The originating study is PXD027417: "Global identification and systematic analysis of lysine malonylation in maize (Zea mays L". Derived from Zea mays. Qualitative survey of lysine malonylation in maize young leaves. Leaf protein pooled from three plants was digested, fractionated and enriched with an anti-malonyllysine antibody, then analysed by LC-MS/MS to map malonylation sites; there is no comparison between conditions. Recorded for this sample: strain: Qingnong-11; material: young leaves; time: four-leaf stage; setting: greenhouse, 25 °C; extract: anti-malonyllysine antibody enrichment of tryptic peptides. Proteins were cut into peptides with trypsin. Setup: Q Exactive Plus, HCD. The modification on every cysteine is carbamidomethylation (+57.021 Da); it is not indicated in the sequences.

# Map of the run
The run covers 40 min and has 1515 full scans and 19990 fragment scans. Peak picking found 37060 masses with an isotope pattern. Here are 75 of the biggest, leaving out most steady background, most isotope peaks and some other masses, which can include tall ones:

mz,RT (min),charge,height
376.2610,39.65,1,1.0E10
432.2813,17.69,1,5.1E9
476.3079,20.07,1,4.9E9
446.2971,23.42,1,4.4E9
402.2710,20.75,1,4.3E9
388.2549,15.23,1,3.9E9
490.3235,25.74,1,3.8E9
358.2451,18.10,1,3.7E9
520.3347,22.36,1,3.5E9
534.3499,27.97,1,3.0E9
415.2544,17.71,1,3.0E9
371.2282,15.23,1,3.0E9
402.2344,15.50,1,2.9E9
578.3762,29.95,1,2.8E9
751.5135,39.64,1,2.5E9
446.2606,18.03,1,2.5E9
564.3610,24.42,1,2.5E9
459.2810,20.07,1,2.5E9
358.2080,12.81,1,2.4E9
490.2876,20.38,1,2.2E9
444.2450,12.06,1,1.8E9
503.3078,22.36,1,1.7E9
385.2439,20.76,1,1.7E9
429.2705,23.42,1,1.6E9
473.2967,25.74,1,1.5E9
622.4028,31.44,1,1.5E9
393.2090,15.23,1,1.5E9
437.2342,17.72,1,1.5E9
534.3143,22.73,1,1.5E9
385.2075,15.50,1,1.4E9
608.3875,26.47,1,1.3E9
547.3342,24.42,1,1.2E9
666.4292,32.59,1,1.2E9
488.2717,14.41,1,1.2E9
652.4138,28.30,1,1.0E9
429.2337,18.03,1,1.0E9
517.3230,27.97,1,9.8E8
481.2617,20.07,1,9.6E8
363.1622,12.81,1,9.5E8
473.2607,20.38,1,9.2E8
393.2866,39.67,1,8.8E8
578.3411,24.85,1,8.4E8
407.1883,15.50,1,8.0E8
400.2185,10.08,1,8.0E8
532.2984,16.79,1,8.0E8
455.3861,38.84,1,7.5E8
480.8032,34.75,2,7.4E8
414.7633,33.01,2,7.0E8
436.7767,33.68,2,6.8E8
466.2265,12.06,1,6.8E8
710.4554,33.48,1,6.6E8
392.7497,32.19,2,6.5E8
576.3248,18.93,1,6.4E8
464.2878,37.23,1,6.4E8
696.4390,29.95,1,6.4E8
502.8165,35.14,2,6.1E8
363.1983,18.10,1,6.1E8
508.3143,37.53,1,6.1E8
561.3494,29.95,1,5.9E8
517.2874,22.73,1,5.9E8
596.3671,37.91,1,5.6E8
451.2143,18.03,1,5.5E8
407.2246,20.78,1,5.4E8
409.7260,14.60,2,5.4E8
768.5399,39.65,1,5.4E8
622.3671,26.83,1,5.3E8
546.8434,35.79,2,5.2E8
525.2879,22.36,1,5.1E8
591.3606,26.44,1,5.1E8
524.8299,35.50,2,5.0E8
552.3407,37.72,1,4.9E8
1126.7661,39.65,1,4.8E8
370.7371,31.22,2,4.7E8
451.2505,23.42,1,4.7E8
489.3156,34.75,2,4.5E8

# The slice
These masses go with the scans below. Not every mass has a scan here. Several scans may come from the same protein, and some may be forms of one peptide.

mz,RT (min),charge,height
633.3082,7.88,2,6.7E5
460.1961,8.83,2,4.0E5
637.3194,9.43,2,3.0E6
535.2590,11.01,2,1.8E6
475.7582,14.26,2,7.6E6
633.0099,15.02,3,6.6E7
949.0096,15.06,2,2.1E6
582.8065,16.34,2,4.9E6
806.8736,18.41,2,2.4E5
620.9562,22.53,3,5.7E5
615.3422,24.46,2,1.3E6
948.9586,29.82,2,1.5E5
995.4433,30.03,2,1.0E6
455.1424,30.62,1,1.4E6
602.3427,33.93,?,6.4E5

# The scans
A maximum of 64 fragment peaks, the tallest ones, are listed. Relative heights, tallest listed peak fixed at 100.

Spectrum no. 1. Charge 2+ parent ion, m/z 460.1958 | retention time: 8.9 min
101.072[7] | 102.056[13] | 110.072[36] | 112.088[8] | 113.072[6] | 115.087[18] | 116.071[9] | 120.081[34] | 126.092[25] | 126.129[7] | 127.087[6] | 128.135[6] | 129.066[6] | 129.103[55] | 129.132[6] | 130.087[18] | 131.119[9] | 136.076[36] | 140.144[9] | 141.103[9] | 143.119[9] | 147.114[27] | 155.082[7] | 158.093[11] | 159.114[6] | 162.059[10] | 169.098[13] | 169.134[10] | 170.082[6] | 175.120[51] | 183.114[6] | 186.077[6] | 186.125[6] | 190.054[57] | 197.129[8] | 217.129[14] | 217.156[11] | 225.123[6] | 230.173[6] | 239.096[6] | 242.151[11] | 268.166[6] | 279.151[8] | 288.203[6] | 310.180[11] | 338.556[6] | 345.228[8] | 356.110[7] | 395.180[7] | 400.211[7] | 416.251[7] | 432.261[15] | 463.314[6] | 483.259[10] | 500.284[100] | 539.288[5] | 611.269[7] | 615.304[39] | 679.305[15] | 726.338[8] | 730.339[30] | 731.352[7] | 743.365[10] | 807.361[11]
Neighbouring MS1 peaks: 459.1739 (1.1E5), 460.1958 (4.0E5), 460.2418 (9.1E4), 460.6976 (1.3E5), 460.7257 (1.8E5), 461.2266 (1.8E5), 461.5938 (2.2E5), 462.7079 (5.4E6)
Possible sequences: {"[Acetyl]-M[Oxidation]DDPVER": "99%"}
From: carbonic anhydrase (LOC100285064, A0A804NGB8)
Identified fragments:
101.072[7] ? | 102.056[13] imm E | 110.072[36] ? | 112.088[8] imm R-NH3 | 113.072[6] ? | 115.087[18] ? | 116.071[9] ? | 120.081[34] ? | 126.092[25] ? | 126.129[7] ? | 127.087[6] ? | 128.135[6] ? | 129.066[6] ? | 129.103[55] ? | 129.132[6] ? | 130.087[18] ? | 131.119[9] ? | 136.076[36] ? | 140.144[9] ? | 141.103[9] ? | 143.119[9] ? | 147.114[27] ? | 155.082[7] ? | 158.093[11] y1-NH3 | 159.114[6] ? | 162.059[10] a1 | 169.098[13] ? | 169.134[10] ? | 170.082[6] ? | 175.120[51] y1 | 183.114[6] ? | 186.077[6] ? | 186.125[6] ? | 190.054[57] b1 | 197.129[8] ? | 217.129[14] ? | 217.156[11] ? | 225.123[6] ? | 230.173[6] ? | 239.096[6] ? | 242.151[11] ? | 268.166[6] ? | 279.151[8] ? | 288.203[6] ? | 310.180[11] ? | 338.556[6] ? | 345.228[8] ? | 356.110[7] b3-CH4SO | 395.180[7] ? | 400.211[7] ? | 416.251[7] ? | 432.261[15] ? | 463.314[6] ? | 483.259[10] y4-NH3 | 500.284[100] y4 | 539.288[5] ? | 611.269[7] ? | 615.304[39] y5 | 679.305[15] ? | 726.338[8] ? | 730.339[30] y6 | 731.352[7] y6+i | 743.365[10] ? | 807.361[11] ?

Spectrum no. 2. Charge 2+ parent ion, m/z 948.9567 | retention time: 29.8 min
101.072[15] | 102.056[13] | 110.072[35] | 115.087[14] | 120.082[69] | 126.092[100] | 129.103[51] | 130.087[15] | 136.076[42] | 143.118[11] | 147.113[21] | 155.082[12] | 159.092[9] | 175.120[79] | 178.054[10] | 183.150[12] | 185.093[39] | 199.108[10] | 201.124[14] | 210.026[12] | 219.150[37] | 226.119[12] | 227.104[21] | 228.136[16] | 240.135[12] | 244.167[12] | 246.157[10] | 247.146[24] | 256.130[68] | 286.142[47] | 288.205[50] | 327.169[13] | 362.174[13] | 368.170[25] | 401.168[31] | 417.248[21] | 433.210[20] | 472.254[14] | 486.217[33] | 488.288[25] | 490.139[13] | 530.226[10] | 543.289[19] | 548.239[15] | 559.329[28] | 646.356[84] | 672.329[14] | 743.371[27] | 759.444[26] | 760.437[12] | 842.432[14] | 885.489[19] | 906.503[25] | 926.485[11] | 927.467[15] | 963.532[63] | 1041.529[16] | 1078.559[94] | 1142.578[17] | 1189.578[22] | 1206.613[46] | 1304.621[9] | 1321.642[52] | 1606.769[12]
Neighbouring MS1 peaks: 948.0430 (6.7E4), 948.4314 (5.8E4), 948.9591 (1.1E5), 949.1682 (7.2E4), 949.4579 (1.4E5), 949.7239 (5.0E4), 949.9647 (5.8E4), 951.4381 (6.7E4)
Possible sequences: {"VFDK[Malonyl]DQN[Deamidated]GFISAAELR": "90%"}
From: Calmodulin (CALM1, P41040)
Identified fragments:
101.072[15] imm Q | 102.056[13] imm E | 110.072[35] ? | 115.087[14] ? | 120.082[69] imm F | 126.092[100] ? | 129.103[51] ? | 130.087[15] ? | 136.076[42] ? | 143.118[11] ? | 147.113[21] ? | 155.082[12] ? | 159.092[9] ? | 175.120[79] y1 | 178.054[10] ? | 183.150[12] ? | 185.093[39] ? | 199.108[10] ? | 201.124[14] IS internal | 210.026[12] ? | 219.150[37] a2 | 226.119[12] ? | 227.104[21] ? | 228.136[16] ? | 240.135[12] ? | 244.167[12] ? | 246.157[10] ? | 247.146[24] b2 | 256.130[68] ? | 286.142[47] ? | 288.205[50] y2 | 327.169[13] ? | 362.174[13] b3 | 368.170[25] ? | 401.168[31] ? | 417.248[21] y3 | 433.210[20] N[Deamidated]GFI internal | 472.254[14] ? | 486.217[33] ? | 488.288[25] y4 | 490.139[13] ? | 530.226[10] ? | 543.289[19] ? | 548.239[15] ? | 559.329[28] y5 | 646.356[84] y6 | 672.329[14] ? | 743.371[27] ? | 759.444[26] y7 | 760.437[12] y7+i | 842.432[14] ? | 885.489[19] ? | 906.503[25] y8 | 926.485[11] ? | 927.467[15] ? | 963.532[63] y9 | 1041.529[16] ? | 1078.559[94] y10 | 1142.578[17] ? | 1189.578[22] ? | 1206.613[46] y11 | 1304.621[9] y12-NH3 | 1321.642[52] y12 | 1606.769[12] ?

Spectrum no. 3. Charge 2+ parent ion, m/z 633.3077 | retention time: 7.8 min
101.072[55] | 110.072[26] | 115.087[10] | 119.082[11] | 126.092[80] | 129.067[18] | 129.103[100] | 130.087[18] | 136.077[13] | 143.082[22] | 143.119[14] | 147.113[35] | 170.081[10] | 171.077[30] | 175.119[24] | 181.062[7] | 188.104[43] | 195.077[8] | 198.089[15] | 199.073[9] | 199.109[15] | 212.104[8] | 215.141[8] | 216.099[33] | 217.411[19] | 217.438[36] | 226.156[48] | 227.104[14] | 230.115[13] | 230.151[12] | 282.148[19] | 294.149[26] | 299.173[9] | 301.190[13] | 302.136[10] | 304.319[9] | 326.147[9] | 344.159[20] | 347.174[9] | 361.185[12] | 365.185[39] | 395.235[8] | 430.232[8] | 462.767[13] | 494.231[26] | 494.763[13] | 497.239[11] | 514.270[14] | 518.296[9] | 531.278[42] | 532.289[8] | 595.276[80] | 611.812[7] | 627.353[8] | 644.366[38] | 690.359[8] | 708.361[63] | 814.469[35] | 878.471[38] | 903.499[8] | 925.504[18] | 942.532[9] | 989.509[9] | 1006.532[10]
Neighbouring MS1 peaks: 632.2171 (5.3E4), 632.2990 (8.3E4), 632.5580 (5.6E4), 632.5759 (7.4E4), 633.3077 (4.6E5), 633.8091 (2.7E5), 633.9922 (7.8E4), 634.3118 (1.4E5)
Possible sequences: {"NTQK[Malonyl]ITEAM[Oxidation]K": "98%"}
From: ATP synthase subunit gamma, chloroplastic (P0C1M0)
Identified fragments:
101.072[55] imm Q | 110.072[26] ? | 115.087[10] ? | 119.082[11] ? | 126.092[80] ? | 129.067[18] ? | 129.103[100] y1-H2O | 130.087[18] y1-NH3 | 136.077[13] ? | 143.082[22] ? | 143.119[14] ? | 147.113[35] y1 | 170.081[10] ? | 171.077[30] ? | 175.119[24] ? | 181.062[7] ? | 188.104[43] a2 | 195.077[8] ? | 198.089[15] b2-H2O | 199.073[9] b2-NH3 | 199.109[15] ? | 212.104[8] ? | 215.141[8] ? | 216.099[33] b2 | 217.411[19] ? | 217.438[36] ? | 226.156[48] ? | 227.104[14] ? | 230.115[13] ? | 230.151[12] y2-CH4SO | 282.148[19] ? | 294.149[26] y2 | 299.173[9] ? | 301.190[13] y3-CH4SO | 302.136[10] TEA internal | 304.319[9] ? | 326.147[9] b3-H2O | 344.159[20] b3 | 347.174[9] y3-H2O | 361.185[12] ? | 365.185[39] y3 | 395.235[8] ? | 430.232[8] y4-CH4SO | 462.767[13] ? | 494.231[26] y4 | 494.763[13] ? | 497.239[11] ? | 514.270[14] ? | 518.296[9] ? | 531.278[42] y5-CH4SO | 532.289[8] y5-CH4SO+i | 595.276[80] y5 | 611.812[7] ? | 627.353[8] ? | 644.366[38] y6-CH4SO | 690.359[8] ? | 708.361[63] y6 | 814.469[35] ? | 878.471[38] ? | 903.499[8] ? | 925.504[18] ? | 942.532[9] ? | 989.509[9] ? | 1006.532[10] ?

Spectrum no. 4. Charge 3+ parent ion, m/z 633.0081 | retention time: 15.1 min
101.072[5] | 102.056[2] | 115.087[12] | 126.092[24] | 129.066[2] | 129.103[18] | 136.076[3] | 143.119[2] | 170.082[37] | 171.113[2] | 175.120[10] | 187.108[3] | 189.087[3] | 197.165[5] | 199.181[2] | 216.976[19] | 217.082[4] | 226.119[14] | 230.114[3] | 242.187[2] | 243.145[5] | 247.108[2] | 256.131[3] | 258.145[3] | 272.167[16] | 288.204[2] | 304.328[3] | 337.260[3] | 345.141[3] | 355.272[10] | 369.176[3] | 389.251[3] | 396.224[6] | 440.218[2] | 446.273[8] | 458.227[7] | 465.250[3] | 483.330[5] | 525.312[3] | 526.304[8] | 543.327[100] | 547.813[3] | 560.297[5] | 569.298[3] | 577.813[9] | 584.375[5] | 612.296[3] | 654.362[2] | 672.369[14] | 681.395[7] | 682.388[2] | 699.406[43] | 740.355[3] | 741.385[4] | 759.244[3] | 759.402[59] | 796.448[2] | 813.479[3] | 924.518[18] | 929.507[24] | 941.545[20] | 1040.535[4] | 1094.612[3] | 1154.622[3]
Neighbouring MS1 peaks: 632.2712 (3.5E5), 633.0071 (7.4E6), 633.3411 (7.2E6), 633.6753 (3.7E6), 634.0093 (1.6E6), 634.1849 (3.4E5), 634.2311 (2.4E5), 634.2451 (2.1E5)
Possible sequences: {"KLIGATDPQK[Malonyl]SEPGTIR": "99%"}
From: Nucleoside diphosphate kinase (Zm00014a_009722, A0A3L6EBL4)
Identified fragments:
101.072[5] imm Q | 102.056[2] imm E | 115.087[12] ? | 126.092[24] ? | 129.066[2] GA internal | 129.103[18] ? | 136.076[3] ? | 143.119[2] IG-CO internal | 170.082[37] ? | 171.113[2] IG internal | 175.120[10] y1 | 187.108[3] ? | 189.087[3] TD-CO internal | 197.165[5] ? | 199.181[2] ? | 216.976[19] ? | 217.082[4] TD internal | 226.119[14] PQ internal | 230.114[3] GAT internal | 242.187[2] b2 | 243.145[5] ? | 247.108[2] ? | 256.131[3] PGT internal | 258.145[3] ? | 272.167[16] y5²⁺ | 288.204[2] y2 | 304.328[3] ? | 337.260[3] b3-H2O | 345.141[3] GATD internal | 355.272[10] b3 | 369.176[3] ? | 389.251[3] y3 | 396.224[6] ? | 440.218[2] PQK[Malonyl] internal | 446.273[8] y4 | 458.227[7] ? | 465.250[3] ? | 483.330[5] b5 | 525.312[3] y5-H2O | 526.304[8] y5-NH3 | 543.327[100] y5 | 547.813[3] ? | 560.297[5] ? | 569.298[3] ? | 577.813[9] ? | 584.375[5] b6 | 612.296[3] ? | 654.362[2] y6-H2O | 672.369[14] y6 | 681.395[7] b7-H2O | 682.388[2] b7-H2O+i | 699.406[43] b7 | 740.355[3] ? | 741.385[4] y7-H2O | 759.244[3] ? | 759.402[59] y7 | 796.448[2] ? | 813.479[3] ? | 924.518[18] b9 | 929.507[24] ? | 941.545[20] ? | 1040.535[4] ? | 1094.612[3] ? | 1154.622[3] ?

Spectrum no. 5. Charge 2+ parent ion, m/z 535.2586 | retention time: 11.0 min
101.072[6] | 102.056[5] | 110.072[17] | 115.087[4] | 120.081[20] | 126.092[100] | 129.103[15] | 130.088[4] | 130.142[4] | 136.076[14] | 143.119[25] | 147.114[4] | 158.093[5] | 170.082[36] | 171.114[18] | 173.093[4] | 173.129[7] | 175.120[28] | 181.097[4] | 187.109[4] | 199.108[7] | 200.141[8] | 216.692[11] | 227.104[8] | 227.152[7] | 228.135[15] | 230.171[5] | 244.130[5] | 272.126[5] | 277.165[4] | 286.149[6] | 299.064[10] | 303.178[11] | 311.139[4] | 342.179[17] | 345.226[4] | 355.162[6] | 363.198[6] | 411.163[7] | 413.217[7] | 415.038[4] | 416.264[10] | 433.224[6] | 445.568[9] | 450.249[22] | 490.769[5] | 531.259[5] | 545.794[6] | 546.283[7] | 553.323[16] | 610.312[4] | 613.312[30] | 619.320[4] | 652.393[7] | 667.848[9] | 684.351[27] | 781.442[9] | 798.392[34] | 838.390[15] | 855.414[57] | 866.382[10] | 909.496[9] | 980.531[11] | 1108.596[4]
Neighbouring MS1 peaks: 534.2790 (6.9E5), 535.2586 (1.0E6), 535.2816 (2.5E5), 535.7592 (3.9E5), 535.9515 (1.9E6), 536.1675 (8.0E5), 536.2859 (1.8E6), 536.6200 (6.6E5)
Possible sequences: {"K[Malonyl]GNAYFQR": "99%"}
From: ATP synthase subunit gamma, chloroplastic (P0C1M0)
Identified fragments:
101.072[6] imm Q | 102.056[5] ? | 110.072[17] ? | 115.087[4] ? | 120.081[20] imm F | 126.092[100] ? | 129.103[15] ? | 130.088[4] ? | 130.142[4] ? | 136.076[14] imm Y | 143.119[25] ? | 147.114[4] ? | 158.093[5] y1-NH3 | 170.082[36] ? | 171.114[18] ? | 173.093[4] ? | 173.129[7] ? | 175.120[28] y1 | 181.097[4] ? | 187.109[4] a1 | 199.108[7] ? | 200.141[8] ? | 216.692[11] ? | 227.104[8] ? | 227.152[7] ? | 228.135[15] ? | 230.171[5] ? | 244.130[5] a2 | 272.126[5] b2 | 277.165[4] ? | 286.149[6] ? | 299.064[10] ? | 303.178[11] y2 | 311.139[4] ? | 342.179[17] ? | 345.226[4] ? | 355.162[6] ? | 363.198[6] ? | 411.163[7] ? | 413.217[7] ? | 415.038[4] ? | 416.264[10] ? | 433.224[6] y3-NH3 | 445.568[9] ? | 450.249[22] y3 | 490.769[5] ? | 531.259[5] ? | 545.794[6] ? | 546.283[7] ? | 553.323[16] ? | 610.312[4] ? | 613.312[30] y4 | 619.320[4] ? | 652.393[7] ? | 667.848[9] ? | 684.351[27] y5 | 781.442[9] ? | 798.392[34] y6 | 838.390[15] y7-NH3 | 855.414[57] y7 | 866.382[10] ? | 909.496[9] ? | 980.531[11] ? | 1108.596[4] ?

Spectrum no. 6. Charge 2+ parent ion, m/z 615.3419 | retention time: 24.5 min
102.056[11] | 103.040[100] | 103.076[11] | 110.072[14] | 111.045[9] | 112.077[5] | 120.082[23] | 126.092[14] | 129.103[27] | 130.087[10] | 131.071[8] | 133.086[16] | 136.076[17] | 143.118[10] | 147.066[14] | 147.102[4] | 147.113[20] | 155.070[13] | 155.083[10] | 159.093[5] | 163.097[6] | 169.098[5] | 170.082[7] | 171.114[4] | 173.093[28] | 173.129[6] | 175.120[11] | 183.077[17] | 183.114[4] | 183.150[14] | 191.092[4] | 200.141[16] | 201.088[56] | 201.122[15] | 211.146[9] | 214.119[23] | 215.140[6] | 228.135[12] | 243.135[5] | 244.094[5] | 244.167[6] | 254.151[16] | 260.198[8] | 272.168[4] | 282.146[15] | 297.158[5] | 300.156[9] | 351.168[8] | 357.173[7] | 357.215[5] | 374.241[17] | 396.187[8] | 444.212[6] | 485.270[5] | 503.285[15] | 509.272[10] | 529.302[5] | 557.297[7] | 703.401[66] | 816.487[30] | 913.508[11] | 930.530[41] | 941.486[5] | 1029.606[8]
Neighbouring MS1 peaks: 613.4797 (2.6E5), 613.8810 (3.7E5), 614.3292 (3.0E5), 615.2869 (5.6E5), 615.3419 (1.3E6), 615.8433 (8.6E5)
Possible sequences: {"EAVNLSLENLK": "99%"}
From: carbonic anhydrase (LOC100285064, A0A804NGB8)
Identified fragments:
102.056[11] a1 | 103.040[100] ? | 103.076[11] ? | 110.072[14] ? | 111.045[9] ? | 112.077[5] ? | 120.082[23] ? | 126.092[14] ? | 129.103[27] y1-H2O | 130.087[10] y1-NH3 | 131.071[8] ? | 133.086[16] ? | 136.076[17] ? | 143.118[10] AV-CO internal | 147.066[14] ? | 147.102[4] ? | 147.113[20] y1 | 155.070[13] ? | 155.083[10] ? | 159.093[5] ? | 163.097[6] ? | 169.098[5] ? | 170.082[7] ? | 171.114[4] AV internal | 173.093[28] a2 | 173.129[6] LS-CO internal | 175.120[11] ? | 183.077[17] b2-H2O | 183.114[4] LS-H2O internal | 183.150[14] ? | 191.092[4] ? | 200.141[16] NL-CO internal | 201.088[56] b2 | 201.122[15] LS internal | 211.146[9] ? | 214.119[23] VN internal | 215.140[6] LE-CO internal | 228.135[12] NL internal | 243.135[5] LE internal | 244.094[5] EN internal | 244.167[6] ? | 254.151[16] ? | 260.198[8] y2 | 272.168[4] ? | 282.146[15] b3-H2O | 297.158[5] ? | 300.156[9] b3 | 351.168[8] ? | 357.173[7] LEN internal | 357.215[5] y3-NH3 | 374.241[17] y3 | 396.187[8] b4-H2O | 444.212[6] SLEN internal | 485.270[5] y4-H2O | 503.285[15] y4 | 509.272[10] b5-H2O | 529.302[5] ? | 557.297[7] ? | 703.401[66] y6 | 816.487[30] y7 | 913.508[11] y8-NH3 | 930.530[41] y8 | 941.486[5] ? | 1029.606[8] y9

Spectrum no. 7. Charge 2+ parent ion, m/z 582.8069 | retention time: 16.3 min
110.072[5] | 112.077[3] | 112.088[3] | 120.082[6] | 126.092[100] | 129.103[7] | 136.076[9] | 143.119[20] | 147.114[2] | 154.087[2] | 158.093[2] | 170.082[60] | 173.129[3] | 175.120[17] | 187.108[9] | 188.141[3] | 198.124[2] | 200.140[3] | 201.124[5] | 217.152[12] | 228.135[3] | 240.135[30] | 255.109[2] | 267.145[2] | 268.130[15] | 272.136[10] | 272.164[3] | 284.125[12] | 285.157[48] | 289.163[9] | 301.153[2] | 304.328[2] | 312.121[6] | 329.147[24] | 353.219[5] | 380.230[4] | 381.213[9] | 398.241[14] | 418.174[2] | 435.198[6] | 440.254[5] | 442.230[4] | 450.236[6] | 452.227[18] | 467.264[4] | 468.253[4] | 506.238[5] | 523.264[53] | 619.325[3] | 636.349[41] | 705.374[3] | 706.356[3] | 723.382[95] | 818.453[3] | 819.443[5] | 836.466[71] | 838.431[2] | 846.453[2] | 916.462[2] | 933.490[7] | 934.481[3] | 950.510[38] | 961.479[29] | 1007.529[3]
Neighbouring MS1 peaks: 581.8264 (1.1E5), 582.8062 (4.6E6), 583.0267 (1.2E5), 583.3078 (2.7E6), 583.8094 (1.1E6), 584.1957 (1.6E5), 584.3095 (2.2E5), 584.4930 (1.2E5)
Possible sequences: {"K[Malonyl]NLSIAYNR": "99%"}
From: ATP synthase subunit gamma, chloroplastic (P0C1M0)
Identified fragments:
110.072[5] ? | 112.077[3] ? | 112.088[3] imm R-NH3 | 120.082[6] ? | 126.092[100] ? | 129.103[7] ? | 136.076[9] imm Y | 143.119[20] ? | 147.114[2] ? | 154.087[2] ? | 158.093[2] y1-NH3 | 170.082[60] ? | 173.129[3] LS-CO internal | 175.120[17] y1 | 187.108[9] a1 | 188.141[3] ? | 198.124[2] ? | 200.140[3] NL-CO internal | 201.124[5] LS internal | 217.152[12] ? | 228.135[3] NL internal | 240.135[30] ? | 255.109[2] ? | 267.145[2] ? | 268.130[15] ? | 272.136[10] y2-NH3 | 272.164[3] SIA internal | 284.125[12] ? | 285.157[48] ? | 289.163[9] y2 | 301.153[2] a2 | 304.328[2] ? | 312.121[6] b2-NH3 | 329.147[24] b2 | 353.219[5] ? | 380.230[4] ? | 381.213[9] ? | 398.241[14] ? | 418.174[2] ? | 435.198[6] y3-NH3 | 440.254[5] ? | 442.230[4] b3 | 450.236[6] ? | 452.227[18] y3 | 467.264[4] ? | 468.253[4] ? | 506.238[5] y4-NH3 | 523.264[53] y4 | 619.325[3] y5-NH3 | 636.349[41] y5 | 705.374[3] y6-H2O | 706.356[3] y6-NH3 | 723.382[95] y6 | 818.453[3] y7-H2O | 819.443[5] y7-NH3 | 836.466[71] y7 | 838.431[2] ? | 846.453[2] ? | 916.462[2] ? | 933.490[7] y8-NH3 | 934.481[3] y8-NH3+i | 950.510[38] y8 | 961.479[29] ? | 1007.529[3] ?

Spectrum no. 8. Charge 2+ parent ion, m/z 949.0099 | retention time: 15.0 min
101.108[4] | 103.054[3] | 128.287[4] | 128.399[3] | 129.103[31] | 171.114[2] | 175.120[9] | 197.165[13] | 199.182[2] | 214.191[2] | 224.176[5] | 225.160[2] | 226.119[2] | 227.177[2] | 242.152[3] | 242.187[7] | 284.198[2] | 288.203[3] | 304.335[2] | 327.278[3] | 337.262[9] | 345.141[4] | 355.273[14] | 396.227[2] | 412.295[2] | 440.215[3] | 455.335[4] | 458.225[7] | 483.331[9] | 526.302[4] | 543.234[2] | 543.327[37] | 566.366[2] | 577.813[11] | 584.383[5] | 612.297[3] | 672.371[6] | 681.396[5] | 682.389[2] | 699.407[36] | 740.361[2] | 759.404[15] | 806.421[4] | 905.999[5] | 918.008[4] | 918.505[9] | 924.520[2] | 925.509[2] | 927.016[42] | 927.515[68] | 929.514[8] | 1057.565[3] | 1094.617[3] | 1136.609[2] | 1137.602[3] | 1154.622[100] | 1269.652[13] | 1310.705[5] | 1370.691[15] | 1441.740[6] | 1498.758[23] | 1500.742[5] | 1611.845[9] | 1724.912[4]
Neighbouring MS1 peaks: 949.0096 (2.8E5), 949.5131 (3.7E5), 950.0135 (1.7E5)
The same neutral mass as scan 4, at another charge and at about the same time. Shared peaks include scan 4's b6, b7, b9, y1, y2, y5, y6 and y7.
Possible sequences: {"KLIGATDPQK[Malonyl]SEPGTIR": "99%"}
From: Nucleoside diphosphate kinase (Zm00014a_009722, A0A3L6EBL4)
Identified fragments:
101.108[4] a1 | 103.054[3] ? | 128.287[4] ? | 128.399[3] ? | 129.103[31] ? | 171.114[2] ? | 175.120[9] y1 | 197.165[13] ? | 199.182[2] ? | 214.191[2] a2 | 224.176[5] b2-H2O | 225.160[2] b2-NH3 | 226.119[2] ? | 227.177[2] ? | 242.152[3] IGA internal | 242.187[7] b2 | 284.198[2] LIG internal | 288.203[3] y2 | 304.335[2] ? | 327.278[3] a3 | 337.262[9] b3-H2O | 345.141[4] GATD internal | 355.273[14] b3 | 396.227[2] ? | 412.295[2] b4 | 440.215[3] PQK[Malonyl] internal | 455.335[4] a5 | 458.225[7] ? | 483.331[9] b5 | 526.302[4] y5-NH3 | 543.234[2] ? | 543.327[37] y5 | 566.366[2] b6-H2O | 577.813[11] ? | 584.383[5] b6 | 612.297[3] ? | 672.371[6] y6 | 681.396[5] b7-H2O | 682.389[2] b7-H2O+i | 699.407[36] b7 | 740.361[2] ? | 759.404[15] y7 | 806.421[4] ? | 905.999[5] ? | 918.008[4] ? | 918.505[9] ? | 924.520[2] b9 | 925.509[2] b9+i | 927.016[42] ? | 927.515[68] ? | 929.514[8] ? | 1057.565[3] ? | 1094.617[3] ? | 1136.609[2] ? | 1137.602[3] ? | 1154.622[100] ? | 1269.652[13] ? | 1310.705[5] ? | 1370.691[15] ? | 1441.740[6] ? | 1498.758[23] ? | 1500.742[5] ? | 1611.845[9] ? | 1724.912[4] ?

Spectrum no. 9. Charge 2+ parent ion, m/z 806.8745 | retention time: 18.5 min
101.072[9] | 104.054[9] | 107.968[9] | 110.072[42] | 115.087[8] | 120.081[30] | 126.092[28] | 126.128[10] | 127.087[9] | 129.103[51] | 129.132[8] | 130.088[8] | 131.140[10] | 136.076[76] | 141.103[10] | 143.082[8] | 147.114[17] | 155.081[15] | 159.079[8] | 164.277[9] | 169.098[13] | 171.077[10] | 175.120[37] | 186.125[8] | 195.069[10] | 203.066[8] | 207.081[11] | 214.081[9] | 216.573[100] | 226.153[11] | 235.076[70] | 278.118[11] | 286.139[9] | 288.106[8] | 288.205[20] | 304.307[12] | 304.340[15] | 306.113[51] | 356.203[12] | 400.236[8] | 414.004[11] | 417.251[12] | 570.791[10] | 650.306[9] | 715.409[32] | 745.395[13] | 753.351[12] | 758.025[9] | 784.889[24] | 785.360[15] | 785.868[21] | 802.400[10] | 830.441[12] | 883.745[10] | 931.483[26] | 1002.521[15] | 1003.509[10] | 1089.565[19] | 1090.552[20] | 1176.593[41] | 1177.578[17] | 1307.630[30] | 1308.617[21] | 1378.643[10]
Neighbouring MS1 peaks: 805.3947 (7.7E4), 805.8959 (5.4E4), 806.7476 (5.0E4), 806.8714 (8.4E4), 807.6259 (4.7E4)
Possible sequences: {"M[Oxidation]SAMSSATDNAIELR": "99%"}
From: ATP synthase subunit gamma, chloroplastic (P0C1M0)
Identified fragments:
101.072[9] ? | 104.054[9] imm M | 107.968[9] ? | 110.072[42] ? | 115.087[8] ? | 120.081[30] ? | 126.092[28] ? | 126.128[10] ? | 127.087[9] ? | 129.103[51] ? | 129.132[8] ? | 130.088[8] ? | 131.140[10] ? | 136.076[76] ? | 141.103[10] ? | 143.082[8] ? | 147.114[17] ? | 155.081[15] ? | 159.079[8] ? | 164.277[9] ? | 169.098[13] ? | 171.077[10] b2-CH4SO | 175.120[37] y1 | 186.125[8] ? | 195.069[10] ? | 203.066[8] ? | 207.081[11] a2 | 214.081[9] ? | 216.573[100] ? | 226.153[11] ? | 235.076[70] b2 | 278.118[11] a3 | 286.139[9] ? | 288.106[8] b3-H2O | 288.205[20] y2 | 304.307[12] ? | 304.340[15] ? | 306.113[51] b3 | 356.203[12] ? | 400.236[8] ? | 414.004[11] ? | 417.251[12] y3 | 570.791[10] ? | 650.306[9] ? | 715.409[32] y6 | 745.395[13] ? | 753.351[12] ? | 758.025[9] ? | 784.889[24] ? | 785.360[15] ? | 785.868[21] ? | 802.400[10] ? | 830.441[12] y7 | 883.745[10] ? | 931.483[26] y8 | 1002.521[15] y9 | 1003.509[10] y9+i | 1089.565[19] y10 | 1090.552[20] y10+i | 1176.593[41] y11 | 1177.578[17] y11+i | 1307.630[30] y12 | 1308.617[21] y12+i | 1378.643[10] y13

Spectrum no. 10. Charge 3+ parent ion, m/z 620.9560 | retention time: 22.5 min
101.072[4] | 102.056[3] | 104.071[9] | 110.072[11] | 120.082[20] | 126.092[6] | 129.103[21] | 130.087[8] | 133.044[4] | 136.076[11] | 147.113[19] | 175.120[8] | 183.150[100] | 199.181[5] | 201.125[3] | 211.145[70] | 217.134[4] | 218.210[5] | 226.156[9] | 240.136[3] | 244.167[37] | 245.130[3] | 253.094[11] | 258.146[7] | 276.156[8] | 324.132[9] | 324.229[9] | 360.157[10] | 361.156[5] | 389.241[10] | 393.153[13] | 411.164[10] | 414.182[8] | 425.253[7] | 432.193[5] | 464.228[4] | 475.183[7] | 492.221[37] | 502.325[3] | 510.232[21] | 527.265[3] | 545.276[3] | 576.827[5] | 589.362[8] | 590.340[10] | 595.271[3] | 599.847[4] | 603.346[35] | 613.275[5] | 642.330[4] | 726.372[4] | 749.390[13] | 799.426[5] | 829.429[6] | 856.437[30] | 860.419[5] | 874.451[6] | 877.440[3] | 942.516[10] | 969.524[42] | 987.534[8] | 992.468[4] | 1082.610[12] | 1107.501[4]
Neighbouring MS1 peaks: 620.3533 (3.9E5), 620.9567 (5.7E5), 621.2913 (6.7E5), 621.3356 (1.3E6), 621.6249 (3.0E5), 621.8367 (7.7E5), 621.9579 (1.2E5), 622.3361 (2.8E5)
Possible sequences: {"DHASVPFDDQCSILEK": "99%"}
From: carbonic anhydrase (LOC100285064, A0A804NGB8)
Identified fragments:
101.072[4] imm Q | 102.056[3] imm E | 104.071[9] ? | 110.072[11] imm H | 120.082[20] imm F | 126.092[6] ? | 129.103[21] y1-H2O | 130.087[8] y1-NH3 | 133.044[4] imm C(cam) | 136.076[11] ? | 147.113[19] y1 | 175.120[8] ? | 183.150[100] ? | 199.181[5] ? | 201.125[3] ? | 211.145[70] ? | 217.134[4] ? | 218.210[5] ? | 226.156[9] ? | 240.136[3] ? | 244.167[37] ? | 245.130[3] ? | 253.094[11] b2 | 258.146[7] y2-H2O | 276.156[8] y2 | 324.132[9] b3 | 324.229[9] ? | 360.157[10] PFD internal | 361.156[5] CSI internal | 389.241[10] y3 | 393.153[13] b4-H2O | 411.164[10] b4 | 414.182[8] ? | 425.253[7] ? | 432.193[5] ? | 464.228[4] ? | 475.183[7] PFDD internal | 492.221[37] b5-H2O | 502.325[3] y4 | 510.232[21] b5 | 527.265[3] ? | 545.276[3] ? | 576.827[5] ? | 589.362[8] y5 | 590.340[10] ? | 595.271[3] ? | 599.847[4] ? | 603.346[35] ? | 613.275[5] ? | 642.330[4] ? | 726.372[4] ? | 749.390[13] y6 | 799.426[5] ? | 829.429[6] ? | 856.437[30] ? | 860.419[5] y7-NH3 | 874.451[6] ? | 877.440[3] y7 | 942.516[10] ? | 969.524[42] ? | 987.534[8] ? | 992.468[4] y8 | 1082.610[12] ? | 1107.501[4] y9

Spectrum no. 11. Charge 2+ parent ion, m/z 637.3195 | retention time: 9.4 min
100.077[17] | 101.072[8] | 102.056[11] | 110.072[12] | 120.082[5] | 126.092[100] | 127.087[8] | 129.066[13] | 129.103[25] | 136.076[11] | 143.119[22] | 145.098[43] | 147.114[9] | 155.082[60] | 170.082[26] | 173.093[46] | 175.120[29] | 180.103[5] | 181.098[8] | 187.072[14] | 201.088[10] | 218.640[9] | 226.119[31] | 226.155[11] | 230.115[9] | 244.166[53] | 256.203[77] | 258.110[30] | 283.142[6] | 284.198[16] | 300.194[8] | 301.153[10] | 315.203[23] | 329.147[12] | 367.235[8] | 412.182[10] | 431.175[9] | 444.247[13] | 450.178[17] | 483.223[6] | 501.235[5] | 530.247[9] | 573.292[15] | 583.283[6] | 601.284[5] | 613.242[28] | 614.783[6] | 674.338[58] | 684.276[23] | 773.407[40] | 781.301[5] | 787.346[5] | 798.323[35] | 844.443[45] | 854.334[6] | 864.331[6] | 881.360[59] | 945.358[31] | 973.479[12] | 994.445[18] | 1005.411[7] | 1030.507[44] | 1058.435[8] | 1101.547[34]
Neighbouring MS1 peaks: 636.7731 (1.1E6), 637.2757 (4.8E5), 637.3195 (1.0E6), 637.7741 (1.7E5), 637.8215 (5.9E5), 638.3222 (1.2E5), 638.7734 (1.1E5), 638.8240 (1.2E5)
Possible sequences: {"ATAGEAVTEEAPK": "99%"}
From: Photosystem I reaction center subunit II, chloroplastic (ZEAMMB73_Zm00001d013039, A0A1D6GF65)
Identified fragments:
100.077[17] ? | 101.072[8] AG-CO internal | 102.056[11] imm E | 110.072[12] ? | 120.082[5] ? | 126.092[100] ? | 127.087[8] ? | 129.066[13] AG internal | 129.103[25] y1-H2O | 136.076[11] ? | 143.119[22] ? | 145.098[43] a2 | 147.114[9] y1 | 155.082[60] b2-H2O | 170.082[26] ? | 173.093[46] b2 | 175.120[29] ? | 180.103[5] ? | 181.098[8] ? | 187.072[14] GE internal | 201.088[10] EA internal | 218.640[9] ? | 226.119[31] b3-H2O | 226.155[11] y2-H2O | 230.115[9] TAG internal | 244.166[53] y2 | 256.203[77] ? | 258.110[30] AGE internal | 283.142[6] b4-H2O | 284.198[16] ? | 300.194[8] ? | 301.153[10] b4 | 315.203[23] y3 | 329.147[12] AGEA internal | 367.235[8] ? | 412.182[10] b5-H2O | 431.175[9] TEEA internal | 444.247[13] y4 | 450.178[17] ? | 483.223[6] b6-H2O | 501.235[5] b6 | 530.247[9] ? | 573.292[15] y5 | 583.283[6] ? | 601.284[5] ? | 613.242[28] ? | 614.783[6] ? | 674.338[58] y6 | 684.276[23] ? | 773.407[40] y7 | 781.301[5] ? | 787.346[5] ? | 798.323[35] ? | 844.443[45] y8 | 854.334[6] ? | 864.331[6] ? | 881.360[59] ? | 945.358[31] ? | 973.479[12] y9 | 994.445[18] ? | 1005.411[7] ? | 1030.507[44] ? | 1058.435[8] ? | 1101.547[34] y11

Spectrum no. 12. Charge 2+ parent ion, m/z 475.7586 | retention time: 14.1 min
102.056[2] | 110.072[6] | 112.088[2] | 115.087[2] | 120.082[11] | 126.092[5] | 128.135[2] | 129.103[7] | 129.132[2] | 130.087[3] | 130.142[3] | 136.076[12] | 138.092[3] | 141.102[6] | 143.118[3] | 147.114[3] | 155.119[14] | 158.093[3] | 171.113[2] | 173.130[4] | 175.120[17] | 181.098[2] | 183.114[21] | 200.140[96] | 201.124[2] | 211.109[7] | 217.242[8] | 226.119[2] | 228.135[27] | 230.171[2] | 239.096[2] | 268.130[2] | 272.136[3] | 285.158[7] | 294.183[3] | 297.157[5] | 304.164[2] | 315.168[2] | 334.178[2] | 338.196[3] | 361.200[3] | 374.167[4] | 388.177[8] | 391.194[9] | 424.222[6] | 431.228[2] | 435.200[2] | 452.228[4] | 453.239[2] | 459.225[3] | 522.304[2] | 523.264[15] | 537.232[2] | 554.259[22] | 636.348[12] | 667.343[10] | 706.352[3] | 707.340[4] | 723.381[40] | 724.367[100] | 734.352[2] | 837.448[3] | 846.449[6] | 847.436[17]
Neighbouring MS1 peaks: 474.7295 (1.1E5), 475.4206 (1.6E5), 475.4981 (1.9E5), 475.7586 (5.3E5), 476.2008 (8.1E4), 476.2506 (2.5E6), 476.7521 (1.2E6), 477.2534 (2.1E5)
Against scan 7, the neutral mass is about 214.10 Da lighter. Recurring here: scan 7's y1, y3, y4, y5 and y6. Moved by the same mass: that scan's b3 to 228.14 (b2 here).
Possible sequences: {"NLSIAYNR": "99%"}
From: ATP synthase subunit gamma, chloroplastic (P0C1M0)
Identified fragments:
102.056[2] ? | 110.072[6] ? | 112.088[2] imm R-NH3 | 115.087[2] ? | 120.082[11] ? | 126.092[5] ? | 128.135[2] ? | 129.103[7] ? | 129.132[2] ? | 130.087[3] ? | 130.142[3] ? | 136.076[12] imm Y | 138.092[3] ? | 141.102[6] ? | 143.118[3] ? | 147.114[3] ? | 155.119[14] ? | 158.093[3] y1-NH3 | 171.113[2] ? | 173.130[4] LS-CO internal | 175.120[17] y1 | 181.098[2] ? | 183.114[21] LS-H2O internal | 200.140[96] a2 | 201.124[2] LS internal | 211.109[7] b2-NH3 | 217.242[8] ? | 226.119[2] ? | 228.135[27] b2 | 230.171[2] ? | 239.096[2] ? | 268.130[2] ? | 272.136[3] y2-NH3 | 285.158[7] ? | 294.183[3] ? | 297.157[5] b3-H2O | 304.164[2] ? | 315.168[2] b3 | 334.178[2] ? | 338.196[3] ? | 361.200[3] ? | 374.167[4] ? | 388.177[8] ? | 391.194[9] ? | 424.222[6] ? | 431.228[2] ? | 435.200[2] y3-NH3 | 452.228[4] y3 | 453.239[2] ? | 459.225[3] ? | 522.304[2] ? | 523.264[15] y4 | 537.232[2] ? | 554.259[22] ? | 636.348[12] y5 | 667.343[10] ? | 706.352[3] y6-NH3 | 707.340[4] ? | 723.381[40] y6 | 724.367[100] ? | 734.352[2] ? | 837.448[3] ? | 846.449[6] ? | 847.436[17] ?

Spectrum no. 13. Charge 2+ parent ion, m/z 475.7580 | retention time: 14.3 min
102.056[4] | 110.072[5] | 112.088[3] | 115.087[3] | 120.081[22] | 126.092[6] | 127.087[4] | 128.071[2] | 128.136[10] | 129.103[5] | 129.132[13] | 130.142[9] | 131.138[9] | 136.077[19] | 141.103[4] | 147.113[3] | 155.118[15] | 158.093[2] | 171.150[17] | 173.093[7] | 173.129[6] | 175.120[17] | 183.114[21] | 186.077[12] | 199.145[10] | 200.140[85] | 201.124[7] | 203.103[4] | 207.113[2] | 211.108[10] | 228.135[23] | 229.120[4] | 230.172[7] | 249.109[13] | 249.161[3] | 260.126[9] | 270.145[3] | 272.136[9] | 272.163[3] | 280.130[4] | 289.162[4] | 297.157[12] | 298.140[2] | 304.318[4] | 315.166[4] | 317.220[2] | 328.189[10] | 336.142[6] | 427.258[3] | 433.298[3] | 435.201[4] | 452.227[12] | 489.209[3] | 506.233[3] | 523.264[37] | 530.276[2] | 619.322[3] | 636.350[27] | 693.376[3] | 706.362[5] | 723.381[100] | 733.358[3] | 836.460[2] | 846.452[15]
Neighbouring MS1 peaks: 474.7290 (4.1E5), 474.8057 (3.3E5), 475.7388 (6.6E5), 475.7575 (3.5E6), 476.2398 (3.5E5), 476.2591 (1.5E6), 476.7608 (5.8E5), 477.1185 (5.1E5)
Same precursor as scan 12 and at about the same time. The peaks in common include scan 12's b2, b3, y1, y3, y4, y5 and y6.
Possible sequences: {"NLSIAYNR": "99%"}
From: ATP synthase subunit gamma, chloroplastic (P0C1M0)
Identified fragments:
102.056[4] ? | 110.072[5] ? | 112.088[3] imm R-NH3 | 115.087[3] ? | 120.081[22] ? | 126.092[6] ? | 127.087[4] ? | 128.071[2] ? | 128.136[10] ? | 129.103[5] ? | 129.132[13] ? | 130.142[9] ? | 131.138[9] ? | 136.077[19] imm Y | 141.103[4] ? | 147.113[3] ? | 155.118[15] ? | 158.093[2] y1-NH3 | 171.150[17] ? | 173.093[7] ? | 173.129[6] LS-CO internal | 175.120[17] y1 | 183.114[21] LS-H2O internal | 186.077[12] ? | 199.145[10] ? | 200.140[85] a2 | 201.124[7] LS internal | 203.103[4] ? | 207.113[2] ? | 211.108[10] b2-NH3 | 228.135[23] b2 | 229.120[4] ? | 230.172[7] ? | 249.109[13] ? | 249.161[3] ? | 260.126[9] ? | 270.145[3] ? | 272.136[9] y2-NH3 | 272.163[3] SIA internal | 280.130[4] ? | 289.162[4] y2 | 297.157[12] b3-H2O | 298.140[2] b3-NH3 | 304.318[4] ? | 315.166[4] b3 | 317.220[2] ? | 328.189[10] ? | 336.142[6] ? | 427.258[3] ? | 433.298[3] ? | 435.201[4] y3-NH3 | 452.227[12] y3 | 489.209[3] ? | 506.233[3] y4-NH3 | 523.264[37] y4 | 530.276[2] ? | 619.322[3] y5-NH3 | 636.350[27] y5 | 693.376[3] ? | 706.362[5] y6-NH3 | 723.381[100] y6 | 733.358[3] ? | 836.460[2] y7 | 846.452[15] ?

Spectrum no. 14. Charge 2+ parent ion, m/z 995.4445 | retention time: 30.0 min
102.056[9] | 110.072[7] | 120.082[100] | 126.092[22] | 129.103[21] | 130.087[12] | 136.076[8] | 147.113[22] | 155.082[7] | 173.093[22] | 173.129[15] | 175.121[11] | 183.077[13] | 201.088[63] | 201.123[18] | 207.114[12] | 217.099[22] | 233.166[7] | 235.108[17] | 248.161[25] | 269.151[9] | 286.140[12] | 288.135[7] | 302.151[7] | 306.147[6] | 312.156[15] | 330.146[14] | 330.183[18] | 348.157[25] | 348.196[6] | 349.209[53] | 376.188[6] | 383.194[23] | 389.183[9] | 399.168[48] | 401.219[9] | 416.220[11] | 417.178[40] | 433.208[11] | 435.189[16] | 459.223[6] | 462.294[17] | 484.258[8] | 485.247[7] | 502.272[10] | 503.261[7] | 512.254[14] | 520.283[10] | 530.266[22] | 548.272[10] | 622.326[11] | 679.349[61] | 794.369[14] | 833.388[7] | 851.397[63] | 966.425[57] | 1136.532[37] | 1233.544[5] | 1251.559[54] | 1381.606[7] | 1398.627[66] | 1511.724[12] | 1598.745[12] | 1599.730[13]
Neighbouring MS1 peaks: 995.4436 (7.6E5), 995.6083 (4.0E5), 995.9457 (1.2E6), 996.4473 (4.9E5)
Possible sequences: {"EAFSLFDK[Malonyl]DGDGCITTK": "99%"}
From: Calmodulin (CALM1, P41040)
Identified fragments:
102.056[9] a1 | 110.072[7] ? | 120.082[100] imm F | 126.092[22] ? | 129.103[21] y1-H2O | 130.087[12] y1-NH3 | 136.076[8] ? | 147.113[22] y1 | 155.082[7] ? | 173.093[22] a2 | 173.129[15] SL-CO internal | 175.121[11] ? | 183.077[13] b2-H2O | 201.088[63] b2 | 201.123[18] SL internal | 207.114[12] FS-CO internal | 217.099[22] FS-H2O internal | 233.166[7] ? | 235.108[17] FS internal | 248.161[25] y2 | 269.151[9] ? | 286.140[12] ? | 288.135[7] AFS-H2O internal | 302.151[7] ? | 306.147[6] AFS internal | 312.156[15] ? | 330.146[14] b3-H2O | 330.183[18] FSL-H2O internal | 348.157[25] b3 | 348.196[6] FSL internal | 349.209[53] y3 | 376.188[6] LFD internal | 383.194[23] ? | 389.183[9] ? | 399.168[48] ? | 401.219[9] ? | 416.220[11] ? | 417.178[40] b4-H2O | 433.208[11] ? | 435.189[16] b4 | 459.223[6] ? | 462.294[17] y4 | 484.258[8] ? | 485.247[7] ? | 502.272[10] ? | 503.261[7] ? | 512.254[14] ? | 520.283[10] a5 | 530.266[22] b5-H2O | 548.272[10] b5 | 622.326[11] y5 | 679.349[61] y6 | 794.369[14] y7 | 833.388[7] y8-H2O | 851.397[63] y8 | 966.425[57] y9 | 1136.532[37] ? | 1233.544[5] ? | 1251.559[54] ? | 1381.606[7] ? | 1398.627[66] ? | 1511.724[12] ? | 1598.745[12] ? | 1599.730[13] ?

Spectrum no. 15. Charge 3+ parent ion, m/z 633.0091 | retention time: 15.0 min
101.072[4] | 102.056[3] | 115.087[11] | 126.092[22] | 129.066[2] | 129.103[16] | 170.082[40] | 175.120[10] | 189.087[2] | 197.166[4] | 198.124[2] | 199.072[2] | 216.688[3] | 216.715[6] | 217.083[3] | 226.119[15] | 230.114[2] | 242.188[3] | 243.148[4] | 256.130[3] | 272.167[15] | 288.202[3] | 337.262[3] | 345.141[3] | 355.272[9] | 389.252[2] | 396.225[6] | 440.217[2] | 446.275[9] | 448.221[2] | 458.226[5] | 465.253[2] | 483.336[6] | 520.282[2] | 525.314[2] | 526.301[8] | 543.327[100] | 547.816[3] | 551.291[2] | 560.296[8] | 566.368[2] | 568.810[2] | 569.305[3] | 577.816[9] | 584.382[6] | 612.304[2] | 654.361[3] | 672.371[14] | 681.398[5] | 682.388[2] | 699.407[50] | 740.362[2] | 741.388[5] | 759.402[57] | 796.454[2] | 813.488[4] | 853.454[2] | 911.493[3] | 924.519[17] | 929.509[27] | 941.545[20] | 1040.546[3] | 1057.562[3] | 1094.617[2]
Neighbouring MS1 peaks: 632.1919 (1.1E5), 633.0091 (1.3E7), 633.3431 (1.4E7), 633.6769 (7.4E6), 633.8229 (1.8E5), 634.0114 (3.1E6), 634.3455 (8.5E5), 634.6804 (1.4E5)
The same neutral mass as scan 8, at another charge and at about the same time. Shared peaks include scan 8's b6, b7, b9, y1, y2, y5, y6 and y7.
Possible sequences: {"KLIGATDPQK[Malonyl]SEPGTIR": "99%"}
From: Nucleoside diphosphate kinase (Zm00014a_009722, A0A3L6EBL4)
Identified fragments:
101.072[4] imm Q | 102.056[3] imm E | 115.087[11] ? | 126.092[22] ? | 129.066[2] GA internal | 129.103[16] ? | 170.082[40] ? | 175.120[10] y1 | 189.087[2] TD-CO internal | 197.166[4] ? | 198.124[2] PQ-CO internal | 199.072[2] TD-H2O internal | 216.688[3] ? | 216.715[6] ? | 217.083[3] TD internal | 226.119[15] PQ internal | 230.114[2] GAT internal | 242.188[3] b2 | 243.148[4] ? | 256.130[3] PGT internal | 272.167[15] y5²⁺ | 288.202[3] y2 | 337.262[3] b3-H2O | 345.141[3] GATD internal | 355.272[9] b3 | 389.252[2] y3 | 396.225[6] ? | 440.217[2] PQK[Malonyl] internal | 446.275[9] y4 | 448.221[2] ? | 458.226[5] ? | 465.253[2] ? | 483.336[6] b5 | 520.282[2] ? | 525.314[2] y5-H2O | 526.301[8] y5-NH3 | 543.327[100] y5 | 547.816[3] ? | 551.291[2] ? | 560.296[8] ? | 566.368[2] b6-H2O | 568.810[2] ? | 569.305[3] ? | 577.816[9] ? | 584.382[6] b6 | 612.304[2] ? | 654.361[3] y6-H2O | 672.371[14] y6 | 681.398[5] b7-H2O | 682.388[2] ? | 699.407[50] b7 | 740.362[2] ? | 741.388[5] y7-H2O | 759.402[57] y7 | 796.454[2] b8 | 813.488[4] ? | 853.454[2] ? | 911.493[3] ? | 924.519[17] b9 | 929.509[27] ? | 941.545[20] ? | 1040.546[3] ? | 1057.562[3] ? | 1094.617[2] ?

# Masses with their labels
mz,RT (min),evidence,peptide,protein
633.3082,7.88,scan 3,NTQK[Malonyl]ITEAM[Oxidation]K,"ATP synthase subunit gamma, chloroplastic (P0C1M0)"
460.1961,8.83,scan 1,[Acetyl]-M[Oxidation]DDPVER,carbonic anhydrase (A0A804NGB8)
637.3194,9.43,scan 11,ATAGEAVTEEAPK,"Photosystem I reaction center subunit II, chloroplastic (A0A1D6GF65)"
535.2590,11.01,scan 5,K[Malonyl]GNAYFQR,"ATP synthase subunit gamma, chloroplastic (P0C1M0)"
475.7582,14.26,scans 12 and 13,NLSIAYNR,"ATP synthase subunit gamma, chloroplastic (P0C1M0)"
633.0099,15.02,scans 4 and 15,KLIGATDPQK[Malonyl]SEPGTIR,Nucleoside diphosphate kinase (A0A3L6EBL4)
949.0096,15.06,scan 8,KLIGATDPQK[Malonyl]SEPGTIR,Nucleoside diphosphate kinase (A0A3L6EBL4)
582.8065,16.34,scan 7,K[Malonyl]NLSIAYNR,"ATP synthase subunit gamma, chloroplastic (P0C1M0)"
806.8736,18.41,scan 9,M[Oxidation]SAMSSATDNAIELR,"ATP synthase subunit gamma, chloroplastic (P0C1M0)"
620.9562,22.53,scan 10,DHASVPFDDQCSILEK,carbonic anhydrase (A0A804NGB8)
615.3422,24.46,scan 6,EAVNLSLENLK,carbonic anhydrase (A0A804NGB8)
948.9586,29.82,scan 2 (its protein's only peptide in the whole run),VFDK[Malonyl]DQN[Deamidated]GFISAAELR,CALM1 (rests on one peptide)
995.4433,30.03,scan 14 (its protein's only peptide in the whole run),EAFSLFDK[Malonyl]DGDGCITTK,CALM1 (rests on one peptide)
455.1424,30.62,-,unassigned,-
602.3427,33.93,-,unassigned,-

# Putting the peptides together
- Scans 1, 6 and 10: 3 peptides of carbonic anhydrase (LOC100285064, A0A804NGB8). These scans cover residues 1-7 and 143-169 of its 356 residues.
- Scans 2 and 14: 2 peptides of Calmodulin (CALM1, P41040). These scans cover residues 15-31 and 92-107 of its 149 residues.
- Scans 3, 5, 7, 9, 12 and 13: 5 peptides of ATP synthase subunit gamma, chloroplastic (P0C1M0). These scans cover residues 50-59, 157-164 and 314-337 of its 359 residues.